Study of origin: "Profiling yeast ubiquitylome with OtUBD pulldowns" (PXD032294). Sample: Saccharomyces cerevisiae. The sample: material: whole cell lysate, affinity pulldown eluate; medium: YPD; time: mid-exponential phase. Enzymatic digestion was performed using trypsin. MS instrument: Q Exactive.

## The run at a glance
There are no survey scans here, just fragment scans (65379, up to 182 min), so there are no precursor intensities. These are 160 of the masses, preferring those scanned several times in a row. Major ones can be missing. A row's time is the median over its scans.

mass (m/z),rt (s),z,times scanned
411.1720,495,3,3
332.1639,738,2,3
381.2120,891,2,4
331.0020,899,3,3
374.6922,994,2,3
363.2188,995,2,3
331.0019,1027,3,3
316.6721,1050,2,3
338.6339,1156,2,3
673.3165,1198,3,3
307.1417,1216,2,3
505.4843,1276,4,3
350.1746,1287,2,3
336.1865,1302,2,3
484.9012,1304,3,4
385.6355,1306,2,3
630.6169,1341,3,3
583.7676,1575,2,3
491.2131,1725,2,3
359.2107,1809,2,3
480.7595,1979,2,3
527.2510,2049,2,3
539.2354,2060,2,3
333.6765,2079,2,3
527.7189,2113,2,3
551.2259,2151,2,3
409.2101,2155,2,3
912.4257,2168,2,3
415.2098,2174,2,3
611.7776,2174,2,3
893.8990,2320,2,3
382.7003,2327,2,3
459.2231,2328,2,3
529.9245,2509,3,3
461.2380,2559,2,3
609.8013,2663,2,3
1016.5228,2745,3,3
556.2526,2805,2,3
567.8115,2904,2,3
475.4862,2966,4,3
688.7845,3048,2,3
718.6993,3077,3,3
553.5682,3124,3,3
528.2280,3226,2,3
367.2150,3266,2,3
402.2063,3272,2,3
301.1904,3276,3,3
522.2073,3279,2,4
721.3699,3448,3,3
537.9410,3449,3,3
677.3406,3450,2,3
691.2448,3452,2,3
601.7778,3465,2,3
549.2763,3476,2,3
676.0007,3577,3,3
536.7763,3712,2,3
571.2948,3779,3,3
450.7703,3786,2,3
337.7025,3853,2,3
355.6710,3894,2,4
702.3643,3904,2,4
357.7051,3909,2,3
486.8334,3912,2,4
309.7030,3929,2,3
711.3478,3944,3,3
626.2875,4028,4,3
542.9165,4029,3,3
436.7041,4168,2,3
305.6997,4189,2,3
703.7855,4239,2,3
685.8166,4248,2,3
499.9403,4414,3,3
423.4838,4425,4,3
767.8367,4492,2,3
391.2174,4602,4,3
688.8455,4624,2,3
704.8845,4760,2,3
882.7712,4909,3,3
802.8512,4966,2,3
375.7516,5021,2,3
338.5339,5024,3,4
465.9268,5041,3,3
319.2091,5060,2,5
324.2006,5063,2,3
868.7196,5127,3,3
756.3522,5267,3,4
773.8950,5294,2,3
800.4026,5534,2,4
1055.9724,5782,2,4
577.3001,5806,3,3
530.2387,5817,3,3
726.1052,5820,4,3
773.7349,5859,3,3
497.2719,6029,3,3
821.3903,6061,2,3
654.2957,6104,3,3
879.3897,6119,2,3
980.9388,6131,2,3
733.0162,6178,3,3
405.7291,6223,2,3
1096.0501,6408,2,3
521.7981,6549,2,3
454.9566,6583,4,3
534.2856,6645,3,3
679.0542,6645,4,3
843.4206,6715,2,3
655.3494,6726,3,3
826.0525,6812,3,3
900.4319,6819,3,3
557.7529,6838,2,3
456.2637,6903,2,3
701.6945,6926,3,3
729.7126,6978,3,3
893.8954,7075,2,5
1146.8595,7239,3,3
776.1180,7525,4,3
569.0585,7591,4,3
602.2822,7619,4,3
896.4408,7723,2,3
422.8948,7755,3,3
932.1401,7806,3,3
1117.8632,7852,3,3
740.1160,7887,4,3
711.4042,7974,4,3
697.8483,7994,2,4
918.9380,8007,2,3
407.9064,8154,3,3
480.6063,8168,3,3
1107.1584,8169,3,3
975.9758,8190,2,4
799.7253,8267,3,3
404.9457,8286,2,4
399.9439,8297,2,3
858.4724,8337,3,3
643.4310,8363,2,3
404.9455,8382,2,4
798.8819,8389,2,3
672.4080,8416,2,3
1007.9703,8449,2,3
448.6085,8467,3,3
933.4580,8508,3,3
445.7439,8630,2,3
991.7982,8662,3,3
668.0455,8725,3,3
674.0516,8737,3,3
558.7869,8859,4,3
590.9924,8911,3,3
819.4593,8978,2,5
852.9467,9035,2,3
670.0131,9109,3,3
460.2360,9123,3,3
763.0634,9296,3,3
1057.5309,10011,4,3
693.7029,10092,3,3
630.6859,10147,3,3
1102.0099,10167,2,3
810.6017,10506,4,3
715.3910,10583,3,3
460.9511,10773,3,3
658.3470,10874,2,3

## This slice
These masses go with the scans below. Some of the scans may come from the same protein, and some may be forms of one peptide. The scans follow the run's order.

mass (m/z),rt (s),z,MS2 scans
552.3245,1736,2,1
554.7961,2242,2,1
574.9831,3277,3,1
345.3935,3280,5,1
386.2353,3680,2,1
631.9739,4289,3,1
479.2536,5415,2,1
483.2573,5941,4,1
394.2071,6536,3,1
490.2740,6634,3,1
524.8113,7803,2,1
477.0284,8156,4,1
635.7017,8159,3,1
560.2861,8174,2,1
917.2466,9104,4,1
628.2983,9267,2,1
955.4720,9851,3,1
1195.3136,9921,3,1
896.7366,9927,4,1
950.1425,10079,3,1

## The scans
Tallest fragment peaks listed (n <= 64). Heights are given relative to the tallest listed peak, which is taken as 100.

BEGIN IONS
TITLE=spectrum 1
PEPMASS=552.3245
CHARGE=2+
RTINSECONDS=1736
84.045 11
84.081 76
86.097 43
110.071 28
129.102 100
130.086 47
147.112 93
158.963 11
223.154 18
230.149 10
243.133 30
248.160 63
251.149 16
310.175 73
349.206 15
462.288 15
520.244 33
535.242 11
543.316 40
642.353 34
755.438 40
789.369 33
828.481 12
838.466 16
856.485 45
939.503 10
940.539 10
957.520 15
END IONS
Assigned peaks: 147.112 y1 | 248.160 y2 | 349.206 y3 | 462.288 y4 | 642.353 b5 | 755.438 b6 | 856.485 b7 | 129.102 y1-18 | 130.086 y1-17 | 230.149 y2-18 | 838.466 b7-18 | 543.316 parent-18^2 | 243.133 int EL | 84.045 imm E-18 | 84.081 imm K-17 | 86.097 imm L/I
What it could be: {"RKVEELTTK": "near certain, 99%"}
Source protein: ATP-dependent RNA helicase eIF4A (TIF1, P10081)

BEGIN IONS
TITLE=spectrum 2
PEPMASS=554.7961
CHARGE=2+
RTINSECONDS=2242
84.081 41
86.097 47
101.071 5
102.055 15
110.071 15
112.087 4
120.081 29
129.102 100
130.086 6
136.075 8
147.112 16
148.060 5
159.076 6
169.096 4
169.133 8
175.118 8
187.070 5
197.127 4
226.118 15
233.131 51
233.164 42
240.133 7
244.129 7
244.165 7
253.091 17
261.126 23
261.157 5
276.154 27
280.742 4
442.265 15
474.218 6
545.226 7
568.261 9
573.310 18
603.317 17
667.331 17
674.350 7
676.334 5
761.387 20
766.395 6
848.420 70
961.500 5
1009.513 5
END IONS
Assigned peaks: 148.060 y1 | 276.154 y2 | 568.261 y4 | 667.331 y5 | 766.395 y6 | 1009.513 y8 | 442.265 b4 | 84.081 imm K-17 | 102.055 imm E | 136.075 imm Y
What it could be: {"VDKVVYEKE": "very likely, 90%"}
Source protein: Vacuolar protein sorting-associated protein 29 (VPS29, P38759)

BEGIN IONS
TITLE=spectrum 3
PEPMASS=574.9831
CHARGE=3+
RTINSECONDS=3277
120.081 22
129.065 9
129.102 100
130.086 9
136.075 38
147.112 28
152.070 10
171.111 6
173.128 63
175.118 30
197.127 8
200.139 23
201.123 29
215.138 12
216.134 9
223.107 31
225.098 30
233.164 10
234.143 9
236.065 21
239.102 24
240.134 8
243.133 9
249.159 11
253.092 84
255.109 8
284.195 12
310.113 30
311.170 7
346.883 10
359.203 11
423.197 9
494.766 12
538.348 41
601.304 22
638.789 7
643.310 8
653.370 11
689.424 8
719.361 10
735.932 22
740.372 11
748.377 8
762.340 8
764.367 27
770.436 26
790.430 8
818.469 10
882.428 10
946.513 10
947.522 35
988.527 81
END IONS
Assigned peaks: 175.118 y1 | 538.348 y4 | 653.370 y5 | 790.430 y6 | 988.527 y8 | 494.766 y8^2 | 735.932 y13^2 | 253.092 b2 | 310.113 b3 | 423.197 b4 | 359.203 b7-18^2 | 225.098 a2 | 284.195 int GLL
What it could be: {"DHGLLAKPTHDHIIR": "near certain, 99%"}
Source protein: Ornithine aminotransferase (CAR2, P07991)

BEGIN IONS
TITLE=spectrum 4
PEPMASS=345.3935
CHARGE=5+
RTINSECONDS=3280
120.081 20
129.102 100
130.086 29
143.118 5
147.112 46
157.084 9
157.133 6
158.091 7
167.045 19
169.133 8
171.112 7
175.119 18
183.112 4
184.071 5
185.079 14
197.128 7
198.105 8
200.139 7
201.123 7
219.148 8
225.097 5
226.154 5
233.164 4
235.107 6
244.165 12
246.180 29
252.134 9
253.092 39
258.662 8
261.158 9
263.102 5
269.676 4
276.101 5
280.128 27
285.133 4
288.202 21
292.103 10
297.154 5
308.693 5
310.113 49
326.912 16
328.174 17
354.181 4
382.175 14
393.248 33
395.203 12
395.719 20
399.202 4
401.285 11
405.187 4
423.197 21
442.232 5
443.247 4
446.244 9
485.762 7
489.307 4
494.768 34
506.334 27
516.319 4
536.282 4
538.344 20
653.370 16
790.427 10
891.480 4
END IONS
Same neutral mass as scan 3, at another charge and at about the same time. Shared peaks include scan 3's b2, b3, b4, y1, y4, y5, y6 and y8^2.
Assigned peaks: 175.119 y1 | 288.202 y2 | 401.285 y3 | 538.344 y4 | 269.676 y4^2 | 653.370 y5 | 790.427 y6 | 395.719 y6^2 | 891.480 y7 | 446.244 y7^2 | 494.768 y8^2 | 253.092 b2 | 310.113 b3 | 423.197 b4 | 536.282 b5 | 158.091 y1-17 | 485.762 y8-18^2 | 292.103 b3-18 | 405.187 b4-18 | 225.097 a2 | 395.203 a4
What it could be: {"DHGLLAKPTHDHIIR": "near certain, 99%"}
Source protein: Ornithine aminotransferase (CAR2, P07991)

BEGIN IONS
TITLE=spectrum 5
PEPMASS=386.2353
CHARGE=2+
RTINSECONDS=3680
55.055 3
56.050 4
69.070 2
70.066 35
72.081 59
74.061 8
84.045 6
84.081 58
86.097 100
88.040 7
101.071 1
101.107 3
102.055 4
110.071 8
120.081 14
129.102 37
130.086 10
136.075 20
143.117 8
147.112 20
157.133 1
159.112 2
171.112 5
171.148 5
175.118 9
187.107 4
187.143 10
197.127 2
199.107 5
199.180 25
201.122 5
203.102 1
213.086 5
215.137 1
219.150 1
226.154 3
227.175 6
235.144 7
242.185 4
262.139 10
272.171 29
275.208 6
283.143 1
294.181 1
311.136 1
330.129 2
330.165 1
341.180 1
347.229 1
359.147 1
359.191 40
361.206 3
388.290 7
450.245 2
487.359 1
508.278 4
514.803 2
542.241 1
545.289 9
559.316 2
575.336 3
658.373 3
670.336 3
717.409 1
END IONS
Assigned peaks: 147.112 y1 | 262.139 y2 | 359.191 y3 | 545.289 y5 | 658.373 y6 | 227.175 b2 | 129.102 y1-18 | 130.086 y1-17 | 341.180 y3-18 | 199.180 a2 | 159.112 int SV-28 | 187.107 int SV | 197.127 int VP | 201.122 int LS | 213.086 int PD | 70.066 imm P | 72.081 imm V | 84.081 imm K-17 | 86.097 imm L/I | 88.040 imm D | 101.107 imm K
What it could be: {"LLSVPDK": "likely, 70%", "LLSVDPK": "long shot, 5%", "something unlisted": "long shot, 25%"}
Another sequence also explains some of the peaks.
Source protein: Vacuolar protein sorting-associated protein 29 (VPS29, P38759), if the peptide is right

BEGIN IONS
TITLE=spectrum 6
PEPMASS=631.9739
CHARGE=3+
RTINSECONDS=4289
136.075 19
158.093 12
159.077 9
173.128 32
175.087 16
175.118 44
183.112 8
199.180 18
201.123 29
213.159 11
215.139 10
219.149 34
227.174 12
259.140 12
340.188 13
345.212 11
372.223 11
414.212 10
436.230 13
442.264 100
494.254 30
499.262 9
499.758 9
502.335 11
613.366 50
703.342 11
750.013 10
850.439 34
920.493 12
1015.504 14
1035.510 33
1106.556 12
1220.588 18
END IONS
Assigned peaks: 175.118 y1 | 436.230 y3 | 920.493 y7 | 1035.510 y8 | 1106.556 y9 | 1220.588 y10 | 703.342 y12^2 | 201.123 b2 | 158.093 y1-17 | 183.112 b2-18 | 173.128 a2
What it could be: {"LSSAENANADLENKFNR at M+1": "near certain, 99%"}
Source protein: Protein MLP2 (MLP2, P40457)

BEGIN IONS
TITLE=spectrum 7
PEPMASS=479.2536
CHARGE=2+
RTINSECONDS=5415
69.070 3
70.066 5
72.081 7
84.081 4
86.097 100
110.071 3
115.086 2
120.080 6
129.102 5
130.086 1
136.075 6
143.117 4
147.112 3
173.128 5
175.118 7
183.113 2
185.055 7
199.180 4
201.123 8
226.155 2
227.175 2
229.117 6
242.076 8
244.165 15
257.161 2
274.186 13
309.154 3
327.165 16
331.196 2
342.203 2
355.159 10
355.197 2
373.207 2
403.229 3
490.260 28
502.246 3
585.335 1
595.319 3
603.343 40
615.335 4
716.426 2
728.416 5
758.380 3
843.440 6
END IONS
Assigned peaks: 175.118 y1 | 274.186 y2 | 403.229 y3 | 490.260 y4 | 603.343 y5 | 716.426 y6 | 185.055 b2 | 242.076 b3 | 355.159 b4 | 257.161 y2-17 | 585.335 y5-18 | 327.165 a4 | 173.128 int IS-28 | 183.113 int IS-18 | 199.180 int II-28 | 201.123 int IS | 227.175 int II | 229.117 int EV | 72.081 imm V | 86.097 imm L/I
What it could be: {"SN(-nh3)GIISEVR": "likely, 75%", "something unlisted": "long shot, 25%"}
Source protein: Ornithine aminotransferase (CAR2, P07991), if the peptide is right

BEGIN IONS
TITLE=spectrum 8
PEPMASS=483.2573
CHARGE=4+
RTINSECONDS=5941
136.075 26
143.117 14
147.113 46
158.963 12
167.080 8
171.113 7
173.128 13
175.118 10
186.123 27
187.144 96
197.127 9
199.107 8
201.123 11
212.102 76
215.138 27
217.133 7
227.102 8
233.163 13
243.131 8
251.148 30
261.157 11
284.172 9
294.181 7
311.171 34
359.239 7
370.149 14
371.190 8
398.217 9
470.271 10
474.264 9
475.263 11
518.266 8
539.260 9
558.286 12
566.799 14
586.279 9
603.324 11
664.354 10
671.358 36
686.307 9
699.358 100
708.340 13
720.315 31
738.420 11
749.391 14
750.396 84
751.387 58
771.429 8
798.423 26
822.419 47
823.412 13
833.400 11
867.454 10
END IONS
Assigned peaks: 147.113 y1 | 284.172 y2 | 470.271 y4 | 664.354 y6 | 751.387 y7 | 822.419 y8 | 518.266 y10^2 | 566.799 y11^2 | 251.148 b2 | 398.217 b3 | 699.358 b6 | 798.423 b7 | 558.286 y11-17^2 | 311.171 int VPN
What it could be: {"LHFGPFVPNVASGHSVHK": "near certain, 99%"}
Source protein: Ornithine aminotransferase (CAR2, P07991)

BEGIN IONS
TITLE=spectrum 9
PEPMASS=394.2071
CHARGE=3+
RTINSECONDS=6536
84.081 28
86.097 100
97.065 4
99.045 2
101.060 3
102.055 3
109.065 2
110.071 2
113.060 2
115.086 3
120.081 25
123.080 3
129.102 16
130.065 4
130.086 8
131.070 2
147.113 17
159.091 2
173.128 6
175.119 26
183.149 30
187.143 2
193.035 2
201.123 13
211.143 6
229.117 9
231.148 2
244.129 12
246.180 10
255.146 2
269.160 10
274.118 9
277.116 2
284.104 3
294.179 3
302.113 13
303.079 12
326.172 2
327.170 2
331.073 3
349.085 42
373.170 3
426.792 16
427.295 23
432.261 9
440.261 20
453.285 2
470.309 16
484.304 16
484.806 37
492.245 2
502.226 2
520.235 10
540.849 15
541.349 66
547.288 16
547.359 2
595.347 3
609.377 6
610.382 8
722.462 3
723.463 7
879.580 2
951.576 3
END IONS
Assigned peaks: 147.113 y1 | 246.180 y2 | 432.261 y3 | 547.288 y4 | 244.129 b2 | 373.170 b3 | 520.235 b4 | 129.102 y1-18 | 130.086 y1-17 | 502.226 b4-18 | 492.245 a4 | 84.081 imm K-17 | 86.097 imm L/I | 102.055 imm E | 120.081 imm F | 159.091 imm W
What it could be: {"KDEFIDWVK at M+1": "near certain, 98%"}
Source protein: IMP-specific 5'-nucleotidase 1 (ISN1, Q99312)

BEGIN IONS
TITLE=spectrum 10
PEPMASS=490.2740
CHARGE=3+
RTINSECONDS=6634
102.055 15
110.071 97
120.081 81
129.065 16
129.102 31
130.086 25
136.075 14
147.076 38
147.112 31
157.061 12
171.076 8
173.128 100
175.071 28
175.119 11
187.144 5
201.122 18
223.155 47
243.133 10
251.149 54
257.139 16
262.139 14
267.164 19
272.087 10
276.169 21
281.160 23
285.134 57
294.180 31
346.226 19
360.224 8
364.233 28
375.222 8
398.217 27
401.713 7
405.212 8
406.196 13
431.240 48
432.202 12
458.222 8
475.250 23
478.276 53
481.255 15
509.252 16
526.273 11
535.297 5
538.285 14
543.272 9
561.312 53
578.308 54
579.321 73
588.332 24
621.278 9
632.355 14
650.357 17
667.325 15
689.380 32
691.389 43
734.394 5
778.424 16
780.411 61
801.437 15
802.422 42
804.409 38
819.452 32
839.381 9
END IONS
Assigned peaks: 147.112 y1 | 294.180 y2 | 431.240 y3 | 578.308 y4 | 691.389 y5 | 819.452 y6 | 251.149 b2 | 364.233 b3 | 478.276 b4 | 579.321 b5 | 650.357 b6 | 778.424 b7 | 129.102 y1-18 | 130.086 y1-17 | 276.169 y2-18 | 802.422 y6-17 | 401.713 y6-17^2 | 346.226 b3-18 | 561.312 b5-18 | 281.160 b5-18^2 | 632.355 b6-18 | 223.155 a2 | 257.139 int FH-28 | 285.134 int FH | 398.217 int IFH | 432.202 int FHF | 526.273 int QIFH | 110.071 imm H | 120.081 imm F
What it could be: {"HILNTAQIFHFK": "near certain, 99%"}
Source protein: IMP-specific 5'-nucleotidase 1 (ISN1, Q99312)

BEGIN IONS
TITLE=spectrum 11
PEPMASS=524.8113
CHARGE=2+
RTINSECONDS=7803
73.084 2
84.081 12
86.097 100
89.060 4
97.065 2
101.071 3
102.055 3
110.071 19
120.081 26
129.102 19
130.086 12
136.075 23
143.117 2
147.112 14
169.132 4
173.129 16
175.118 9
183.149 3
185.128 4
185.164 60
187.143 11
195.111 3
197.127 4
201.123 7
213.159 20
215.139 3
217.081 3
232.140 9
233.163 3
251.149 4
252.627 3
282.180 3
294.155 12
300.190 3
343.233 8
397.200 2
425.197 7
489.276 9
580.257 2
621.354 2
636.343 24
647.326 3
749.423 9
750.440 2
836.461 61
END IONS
Assigned peaks: 175.118 y1 | 489.276 y4 | 636.343 y5 | 749.423 y6 | 836.461 y7 | 213.159 b2 | 300.190 b3 | 282.180 b3-18 | 185.164 a2 | 173.129 int SL-28 | 201.123 int SL | 86.097 imm L/I | 120.081 imm F
What it could be: {"LVSLFSNLR": "near certain, 99%"}
Source protein: Protein MLP2 (MLP2, P40457)

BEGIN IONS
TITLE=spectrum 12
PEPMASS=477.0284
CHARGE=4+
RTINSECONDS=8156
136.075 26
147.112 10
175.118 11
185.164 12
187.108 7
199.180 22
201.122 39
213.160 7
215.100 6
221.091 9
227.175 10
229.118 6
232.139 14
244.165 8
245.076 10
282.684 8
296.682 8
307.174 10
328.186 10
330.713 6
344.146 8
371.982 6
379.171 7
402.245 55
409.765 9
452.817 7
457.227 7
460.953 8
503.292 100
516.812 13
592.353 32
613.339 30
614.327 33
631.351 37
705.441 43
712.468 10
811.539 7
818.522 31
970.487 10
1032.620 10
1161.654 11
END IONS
Assigned peaks: 175.118 y1 | 232.139 y2 | 402.245 y4 | 503.292 y5 | 631.351 y6 | 592.353 b5 | 296.682 b5^2 | 705.441 b6 | 818.522 b7 | 409.765 b7^2 | 1032.620 b9 | 516.812 b9^2 | 1161.654 b10 | 613.339 y6-18 | 614.327 y6-17 | 307.174 y6-18^2 | 970.487 y9-18 | 185.164 int VL-28 | 187.108 int VD-28 | 199.180 int LL-28 | 213.160 int VL | 215.100 int VD | 227.175 int LL | 245.076 int DE | 328.186 int IVD | 344.146 int VDE | 457.227 int IVDE
What it could be: {"KHNVLLIVDEIQTGIGR": "near certain, 99%"}
Source protein: Ornithine aminotransferase (CAR2, P07991)

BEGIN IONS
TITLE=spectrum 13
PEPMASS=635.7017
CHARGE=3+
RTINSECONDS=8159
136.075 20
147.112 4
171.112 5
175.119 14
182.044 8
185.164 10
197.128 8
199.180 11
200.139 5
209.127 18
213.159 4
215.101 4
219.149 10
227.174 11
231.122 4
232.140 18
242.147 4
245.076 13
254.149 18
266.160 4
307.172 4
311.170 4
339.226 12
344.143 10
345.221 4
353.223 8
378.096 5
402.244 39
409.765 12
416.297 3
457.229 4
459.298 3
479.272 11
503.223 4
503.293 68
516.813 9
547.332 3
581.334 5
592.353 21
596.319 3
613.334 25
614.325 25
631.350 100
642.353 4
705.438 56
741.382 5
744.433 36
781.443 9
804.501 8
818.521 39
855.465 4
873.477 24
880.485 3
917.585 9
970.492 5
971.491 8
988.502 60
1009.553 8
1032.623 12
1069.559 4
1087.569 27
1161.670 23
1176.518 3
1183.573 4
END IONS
Same neutral mass as scan 12, at another charge and at about the same time. Shared peaks include that scan's b7^2, b9, b9^2, y1, y2, y4, y5 and y6.
Assigned peaks: 175.119 y1 | 232.140 y2 | 345.221 y3 | 402.244 y4 | 503.293 y5 | 631.350 y6 | 744.433 y7 | 873.477 y8 | 988.502 y9 | 1087.569 y10 | 266.160 b2 | 479.272 b4 | 592.353 b5 | 705.438 b6 | 353.223 b6^2 | 818.521 b7 | 409.765 b7^2 | 917.585 b8 | 459.298 b8^2 | 1032.623 b9 | 516.813 b9^2 | 581.334 b10^2 | 613.334 y6-18 | 614.325 y6-17 | 307.172 y6-18^2 | 855.465 y8-18 | 970.492 y9-18 | 1069.559 y10-18 | 880.485 y16-17^2 | 171.112 int GI | 185.164 int VL-28 | 199.180 int LL-28 | 213.159 int VL | 215.101 int VD | 227.174 int LL | 242.147 int IQ | 245.076 int DE | 344.143 int VDE | 457.229 int IVDE
What it could be: {"KHNVLLIVDEIQTGIGR": "near certain, 99%"}
Source protein: Ornithine aminotransferase (CAR2, P07991)

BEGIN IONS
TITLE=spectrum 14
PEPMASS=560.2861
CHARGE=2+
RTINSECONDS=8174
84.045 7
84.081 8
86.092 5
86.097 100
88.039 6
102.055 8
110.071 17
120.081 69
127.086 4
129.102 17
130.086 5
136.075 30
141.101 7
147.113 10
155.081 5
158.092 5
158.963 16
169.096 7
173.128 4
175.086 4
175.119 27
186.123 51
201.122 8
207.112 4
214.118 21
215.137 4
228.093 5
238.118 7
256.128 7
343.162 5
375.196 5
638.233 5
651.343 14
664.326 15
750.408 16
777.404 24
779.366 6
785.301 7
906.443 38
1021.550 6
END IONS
Assigned peaks: 175.119 y1 | 664.326 y5 | 777.404 y6 | 906.443 y7 | 214.118 b2 | 343.162 b3 | 158.092 y1-17 | 186.123 a2 | 84.045 imm E-18 | 86.097 imm L/I | 102.055 imm E
What it could be: {"NVELLNC(mmts)IR": "near certain, 99%"}
Source protein: Protein MLP2 (MLP2, P40457)

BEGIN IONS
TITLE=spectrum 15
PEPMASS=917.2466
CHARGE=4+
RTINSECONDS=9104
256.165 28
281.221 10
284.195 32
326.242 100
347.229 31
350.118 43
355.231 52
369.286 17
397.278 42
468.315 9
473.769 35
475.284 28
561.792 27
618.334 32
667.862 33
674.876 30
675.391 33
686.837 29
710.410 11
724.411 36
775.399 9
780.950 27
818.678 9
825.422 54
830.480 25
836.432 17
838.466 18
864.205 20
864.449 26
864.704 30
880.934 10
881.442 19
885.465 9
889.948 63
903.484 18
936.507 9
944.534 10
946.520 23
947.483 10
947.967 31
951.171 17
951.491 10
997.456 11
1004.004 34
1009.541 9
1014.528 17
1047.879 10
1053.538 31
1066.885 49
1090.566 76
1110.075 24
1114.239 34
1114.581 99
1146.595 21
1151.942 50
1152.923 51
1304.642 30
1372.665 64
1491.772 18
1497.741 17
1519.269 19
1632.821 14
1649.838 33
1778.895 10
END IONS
Assigned peaks: no ion series assigned
What it could be: no reliable match

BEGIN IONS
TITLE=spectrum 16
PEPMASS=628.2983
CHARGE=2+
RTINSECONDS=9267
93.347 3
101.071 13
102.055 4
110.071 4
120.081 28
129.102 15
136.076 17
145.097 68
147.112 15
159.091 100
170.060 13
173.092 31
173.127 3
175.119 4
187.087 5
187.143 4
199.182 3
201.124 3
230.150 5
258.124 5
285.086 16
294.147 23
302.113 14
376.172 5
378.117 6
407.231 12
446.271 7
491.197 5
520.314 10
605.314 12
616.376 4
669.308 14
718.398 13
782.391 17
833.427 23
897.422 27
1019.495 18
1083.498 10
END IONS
Assigned peaks: 147.112 y1 | 294.147 y2 | 407.231 y3 | 520.314 y4 | 669.308 y5 | 782.391 y6 | 897.422 y7 | 1083.498 y8 | 173.092 b2 | 129.102 y1-18 | 230.150 y2-64 | 605.314 y5-64 | 718.398 y6-64 | 833.427 y7-64 | 1019.495 y8-64 | 145.097 a2 | 258.124 int AW | 302.113 int WD | 376.172 int LC(mmts)L | 378.117 int DLC(mmts) | 491.197 int DLC(mmts)L | 159.091 imm W
What it could be: {"TAWDLC(mmts)LLM(ox)K": "near certain, 99%"}
Source protein: Ornithine aminotransferase (CAR2, P07991)

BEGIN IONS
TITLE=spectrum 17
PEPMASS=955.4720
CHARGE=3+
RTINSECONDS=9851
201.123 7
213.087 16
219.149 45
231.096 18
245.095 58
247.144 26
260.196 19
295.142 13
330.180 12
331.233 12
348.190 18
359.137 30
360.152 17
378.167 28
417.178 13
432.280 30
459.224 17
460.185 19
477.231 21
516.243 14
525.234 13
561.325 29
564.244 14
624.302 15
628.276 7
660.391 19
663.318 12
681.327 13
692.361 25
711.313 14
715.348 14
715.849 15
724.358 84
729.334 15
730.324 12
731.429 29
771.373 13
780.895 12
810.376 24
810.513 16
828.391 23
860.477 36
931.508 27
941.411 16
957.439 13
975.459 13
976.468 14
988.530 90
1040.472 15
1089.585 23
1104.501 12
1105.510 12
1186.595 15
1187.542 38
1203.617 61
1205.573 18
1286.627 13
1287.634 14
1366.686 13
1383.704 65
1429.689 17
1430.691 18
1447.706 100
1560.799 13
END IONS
Assigned peaks: 260.196 y2 | 331.233 y3 | 432.280 y4 | 561.325 y5 | 660.391 y6 | 731.429 y7 | 860.477 y8 | 931.508 y9 | 988.530 y10 | 1089.585 y11 | 1203.617 y12 | 1447.706 y14 | 724.358 y14^2 | 1560.799 y15 | 780.895 y15^2 | 247.144 b2 | 348.190 b3 | 477.231 b4 | 624.302 b5 | 771.373 b6 | 828.391 b7 | 975.459 b8 | 1104.501 b9 | 1186.595 y12-17 | 1383.704 y14-64 | 1429.689 y14-18 | 1430.691 y14-17 | 692.361 y14-64^2 | 715.348 y14-18^2 | 715.849 y14-17^2 | 330.180 b3-18 | 459.224 b4-18 | 810.376 b7-18 | 957.439 b8-18 | 1187.542 b10-18 | 219.149 a2 | 201.123 int VT | 213.087 int TE-18 | 231.096 int TE | 245.095 int PM(ox) | 295.142 int FF | 359.137 int PM(ox)N | 360.152 int TEF-18 | 378.167 int TEF | 460.185 int PM(ox)NT | 525.234 int TEFF | 976.468 b8 13C | 1105.510 b9 13C
What it could be: {"FVTEFFGFETVLPM(ox)NTGAEAVETALK": "near certain, 99%"}
Source protein: Ornithine aminotransferase (CAR2, P07991)

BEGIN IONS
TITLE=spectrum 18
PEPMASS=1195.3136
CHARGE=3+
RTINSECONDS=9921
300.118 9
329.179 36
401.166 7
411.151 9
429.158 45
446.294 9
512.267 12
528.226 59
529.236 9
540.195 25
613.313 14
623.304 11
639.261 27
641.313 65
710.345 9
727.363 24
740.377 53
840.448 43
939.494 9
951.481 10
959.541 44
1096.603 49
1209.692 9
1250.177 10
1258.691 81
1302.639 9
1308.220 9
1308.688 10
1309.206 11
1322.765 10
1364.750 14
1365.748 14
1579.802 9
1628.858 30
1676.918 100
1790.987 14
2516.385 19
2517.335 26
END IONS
Assigned peaks: 446.294 y4 | 959.541 y9 | 1096.603 y10 | 1209.692 y11 | 1322.765 y12 | 1676.918 y15 | 2516.385 y23 | 1258.691 y23^2 | 1308.220 y24^2 | 1364.750 y25^2 | 329.179 b3 | 1579.802 b15 | 1250.177 y23-17^2 | 951.481 b9-18 | 300.118 int PSD | 429.158 int PSDE | 512.267 int PITEA | 528.226 int PSDEV | 641.313 int PSDEVL
What it could be: {"SIQPSDEVLVPITEASQLPQELIHGTNLQSVIK": "very likely, 90%"}
Source protein: tRNA 2'-phosphotransferase (TPT1, Q12272)

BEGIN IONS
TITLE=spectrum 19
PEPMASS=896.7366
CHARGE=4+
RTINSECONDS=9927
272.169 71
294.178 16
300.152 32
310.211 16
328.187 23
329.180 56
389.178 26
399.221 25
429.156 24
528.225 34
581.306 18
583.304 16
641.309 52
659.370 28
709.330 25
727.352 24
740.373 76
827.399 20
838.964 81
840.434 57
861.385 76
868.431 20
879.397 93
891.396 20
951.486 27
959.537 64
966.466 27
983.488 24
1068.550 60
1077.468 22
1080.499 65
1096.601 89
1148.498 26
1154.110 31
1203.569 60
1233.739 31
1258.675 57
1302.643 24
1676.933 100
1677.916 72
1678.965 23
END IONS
The same neutral mass as scan 18, in a different charge state and at about the same time. Shared peaks include that scan's b3, y9, y10, y15 and y23^2.
Assigned peaks: 959.537 y9 | 1096.601 y10 | 1676.933 y15 | 838.964 y15^2 | 1258.675 y23^2 | 329.180 b3 | 1068.550 b10 | 310.211 int LVP | 429.156 int PSDE | 528.225 int PSDEV | 641.309 int PSDEVL
What it could be: {"SIQPSDEVLVPITEASQLPQELIHGTNLQSVIK": "toss-up, 60%", "something unlisted": "toss-up, 40%"}
Source protein: tRNA 2'-phosphotransferase (TPT1, Q12272), if the peptide is right

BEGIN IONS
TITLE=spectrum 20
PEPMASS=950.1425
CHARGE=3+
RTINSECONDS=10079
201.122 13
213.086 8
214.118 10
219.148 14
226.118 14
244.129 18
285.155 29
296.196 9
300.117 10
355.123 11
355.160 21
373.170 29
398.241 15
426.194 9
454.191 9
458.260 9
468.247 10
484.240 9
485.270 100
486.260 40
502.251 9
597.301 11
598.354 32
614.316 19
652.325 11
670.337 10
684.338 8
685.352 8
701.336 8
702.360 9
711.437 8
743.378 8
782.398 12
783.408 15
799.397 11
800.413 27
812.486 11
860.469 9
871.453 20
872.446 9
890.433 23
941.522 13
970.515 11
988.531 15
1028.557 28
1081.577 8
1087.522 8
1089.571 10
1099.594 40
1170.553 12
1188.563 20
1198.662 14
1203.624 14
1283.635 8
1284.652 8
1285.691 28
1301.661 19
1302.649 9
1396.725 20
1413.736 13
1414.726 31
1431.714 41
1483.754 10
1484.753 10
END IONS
Against scan 17, this peptide measures about 15.99 Da lighter. Recurring here: scan 17's y8, y10, y11 and y12. Shifted by that mass: scan 17's y14 to 1431.714.
Assigned peaks: 860.469 y8 | 988.531 y10 | 1089.571 y11 | 1203.624 y12 | 1431.714 y14 | 1301.661 y24^2 | 970.515 y10-18 | 486.260 y10-17^2 | 219.148 a2
What it could be: {"FVTEFFGFETVLPMNTGAEAVETALK": "toss-up, 60%", "something unlisted": "toss-up, 40%"}
Source protein: Ornithine aminotransferase (CAR2, P07991), if the peptide is right

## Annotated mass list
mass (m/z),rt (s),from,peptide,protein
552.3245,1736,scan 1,RKVEELTTK,TIF1
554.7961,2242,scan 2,VDKVVYEKE,VPS29
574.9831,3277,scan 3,DHGLLAKPTHDHIIR,CAR2
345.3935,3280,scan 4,DHGLLAKPTHDHIIR,CAR2
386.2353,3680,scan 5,LLSVPDK (uncertain),"VPS29, if the peptide is right"
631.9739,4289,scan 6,LSSAENANADLENKFNR at M+1,MLP2
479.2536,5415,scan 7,SN(-nh3)GIISEVR (uncertain),"CAR2, if the peptide is right"
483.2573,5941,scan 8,LHFGPFVPNVASGHSVHK,CAR2
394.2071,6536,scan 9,KDEFIDWVK at M+1,ISN1
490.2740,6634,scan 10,HILNTAQIFHFK,ISN1
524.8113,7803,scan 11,LVSLFSNLR,MLP2
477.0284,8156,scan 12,KHNVLLIVDEIQTGIGR,CAR2
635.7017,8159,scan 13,KHNVLLIVDEIQTGIGR,CAR2
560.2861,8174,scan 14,NVELLNC(mmts)IR,MLP2
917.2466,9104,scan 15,unknown,-
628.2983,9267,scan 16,TAWDLC(mmts)LLM(ox)K,CAR2
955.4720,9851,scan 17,FVTEFFGFETVLPM(ox)NTGAEAVETALK,CAR2
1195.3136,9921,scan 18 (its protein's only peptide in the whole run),SIQPSDEVLVPITEASQLPQELIHGTNLQSVIK,TPT1 (rests on one peptide)
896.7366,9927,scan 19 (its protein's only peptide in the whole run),SIQPSDEVLVPITEASQLPQELIHGTNLQSVIK (uncertain),"TPT1, if the peptide is right (rests on one peptide)"
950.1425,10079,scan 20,FVTEFFGFETVLPMNTGAEAVETALK (uncertain),"CAR2, if the peptide is right"

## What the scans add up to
- Scans 3, 4, 8, 12, 13, 16 and 17: 5 peptides of Ornithine aminotransferase (CAR2, P07991). These scans cover residues 94-119, 164-181, 233-249 and 374-398 of its 424 residues. Scans 7 and 20 may belong here too.
- Scans 6, 11 and 14: 3 peptides of Protein MLP2 (MLP2, P40457). These scans cover residues 526-534, 1100-1108 and 1272-1288 of its 1679 residues.
- Scans 9 and 10: 2 peptides of IMP-specific 5'-nucleotidase 1 (ISN1, Q99312). These scans cover residues 16-24 and 144-155 of its 450 residues.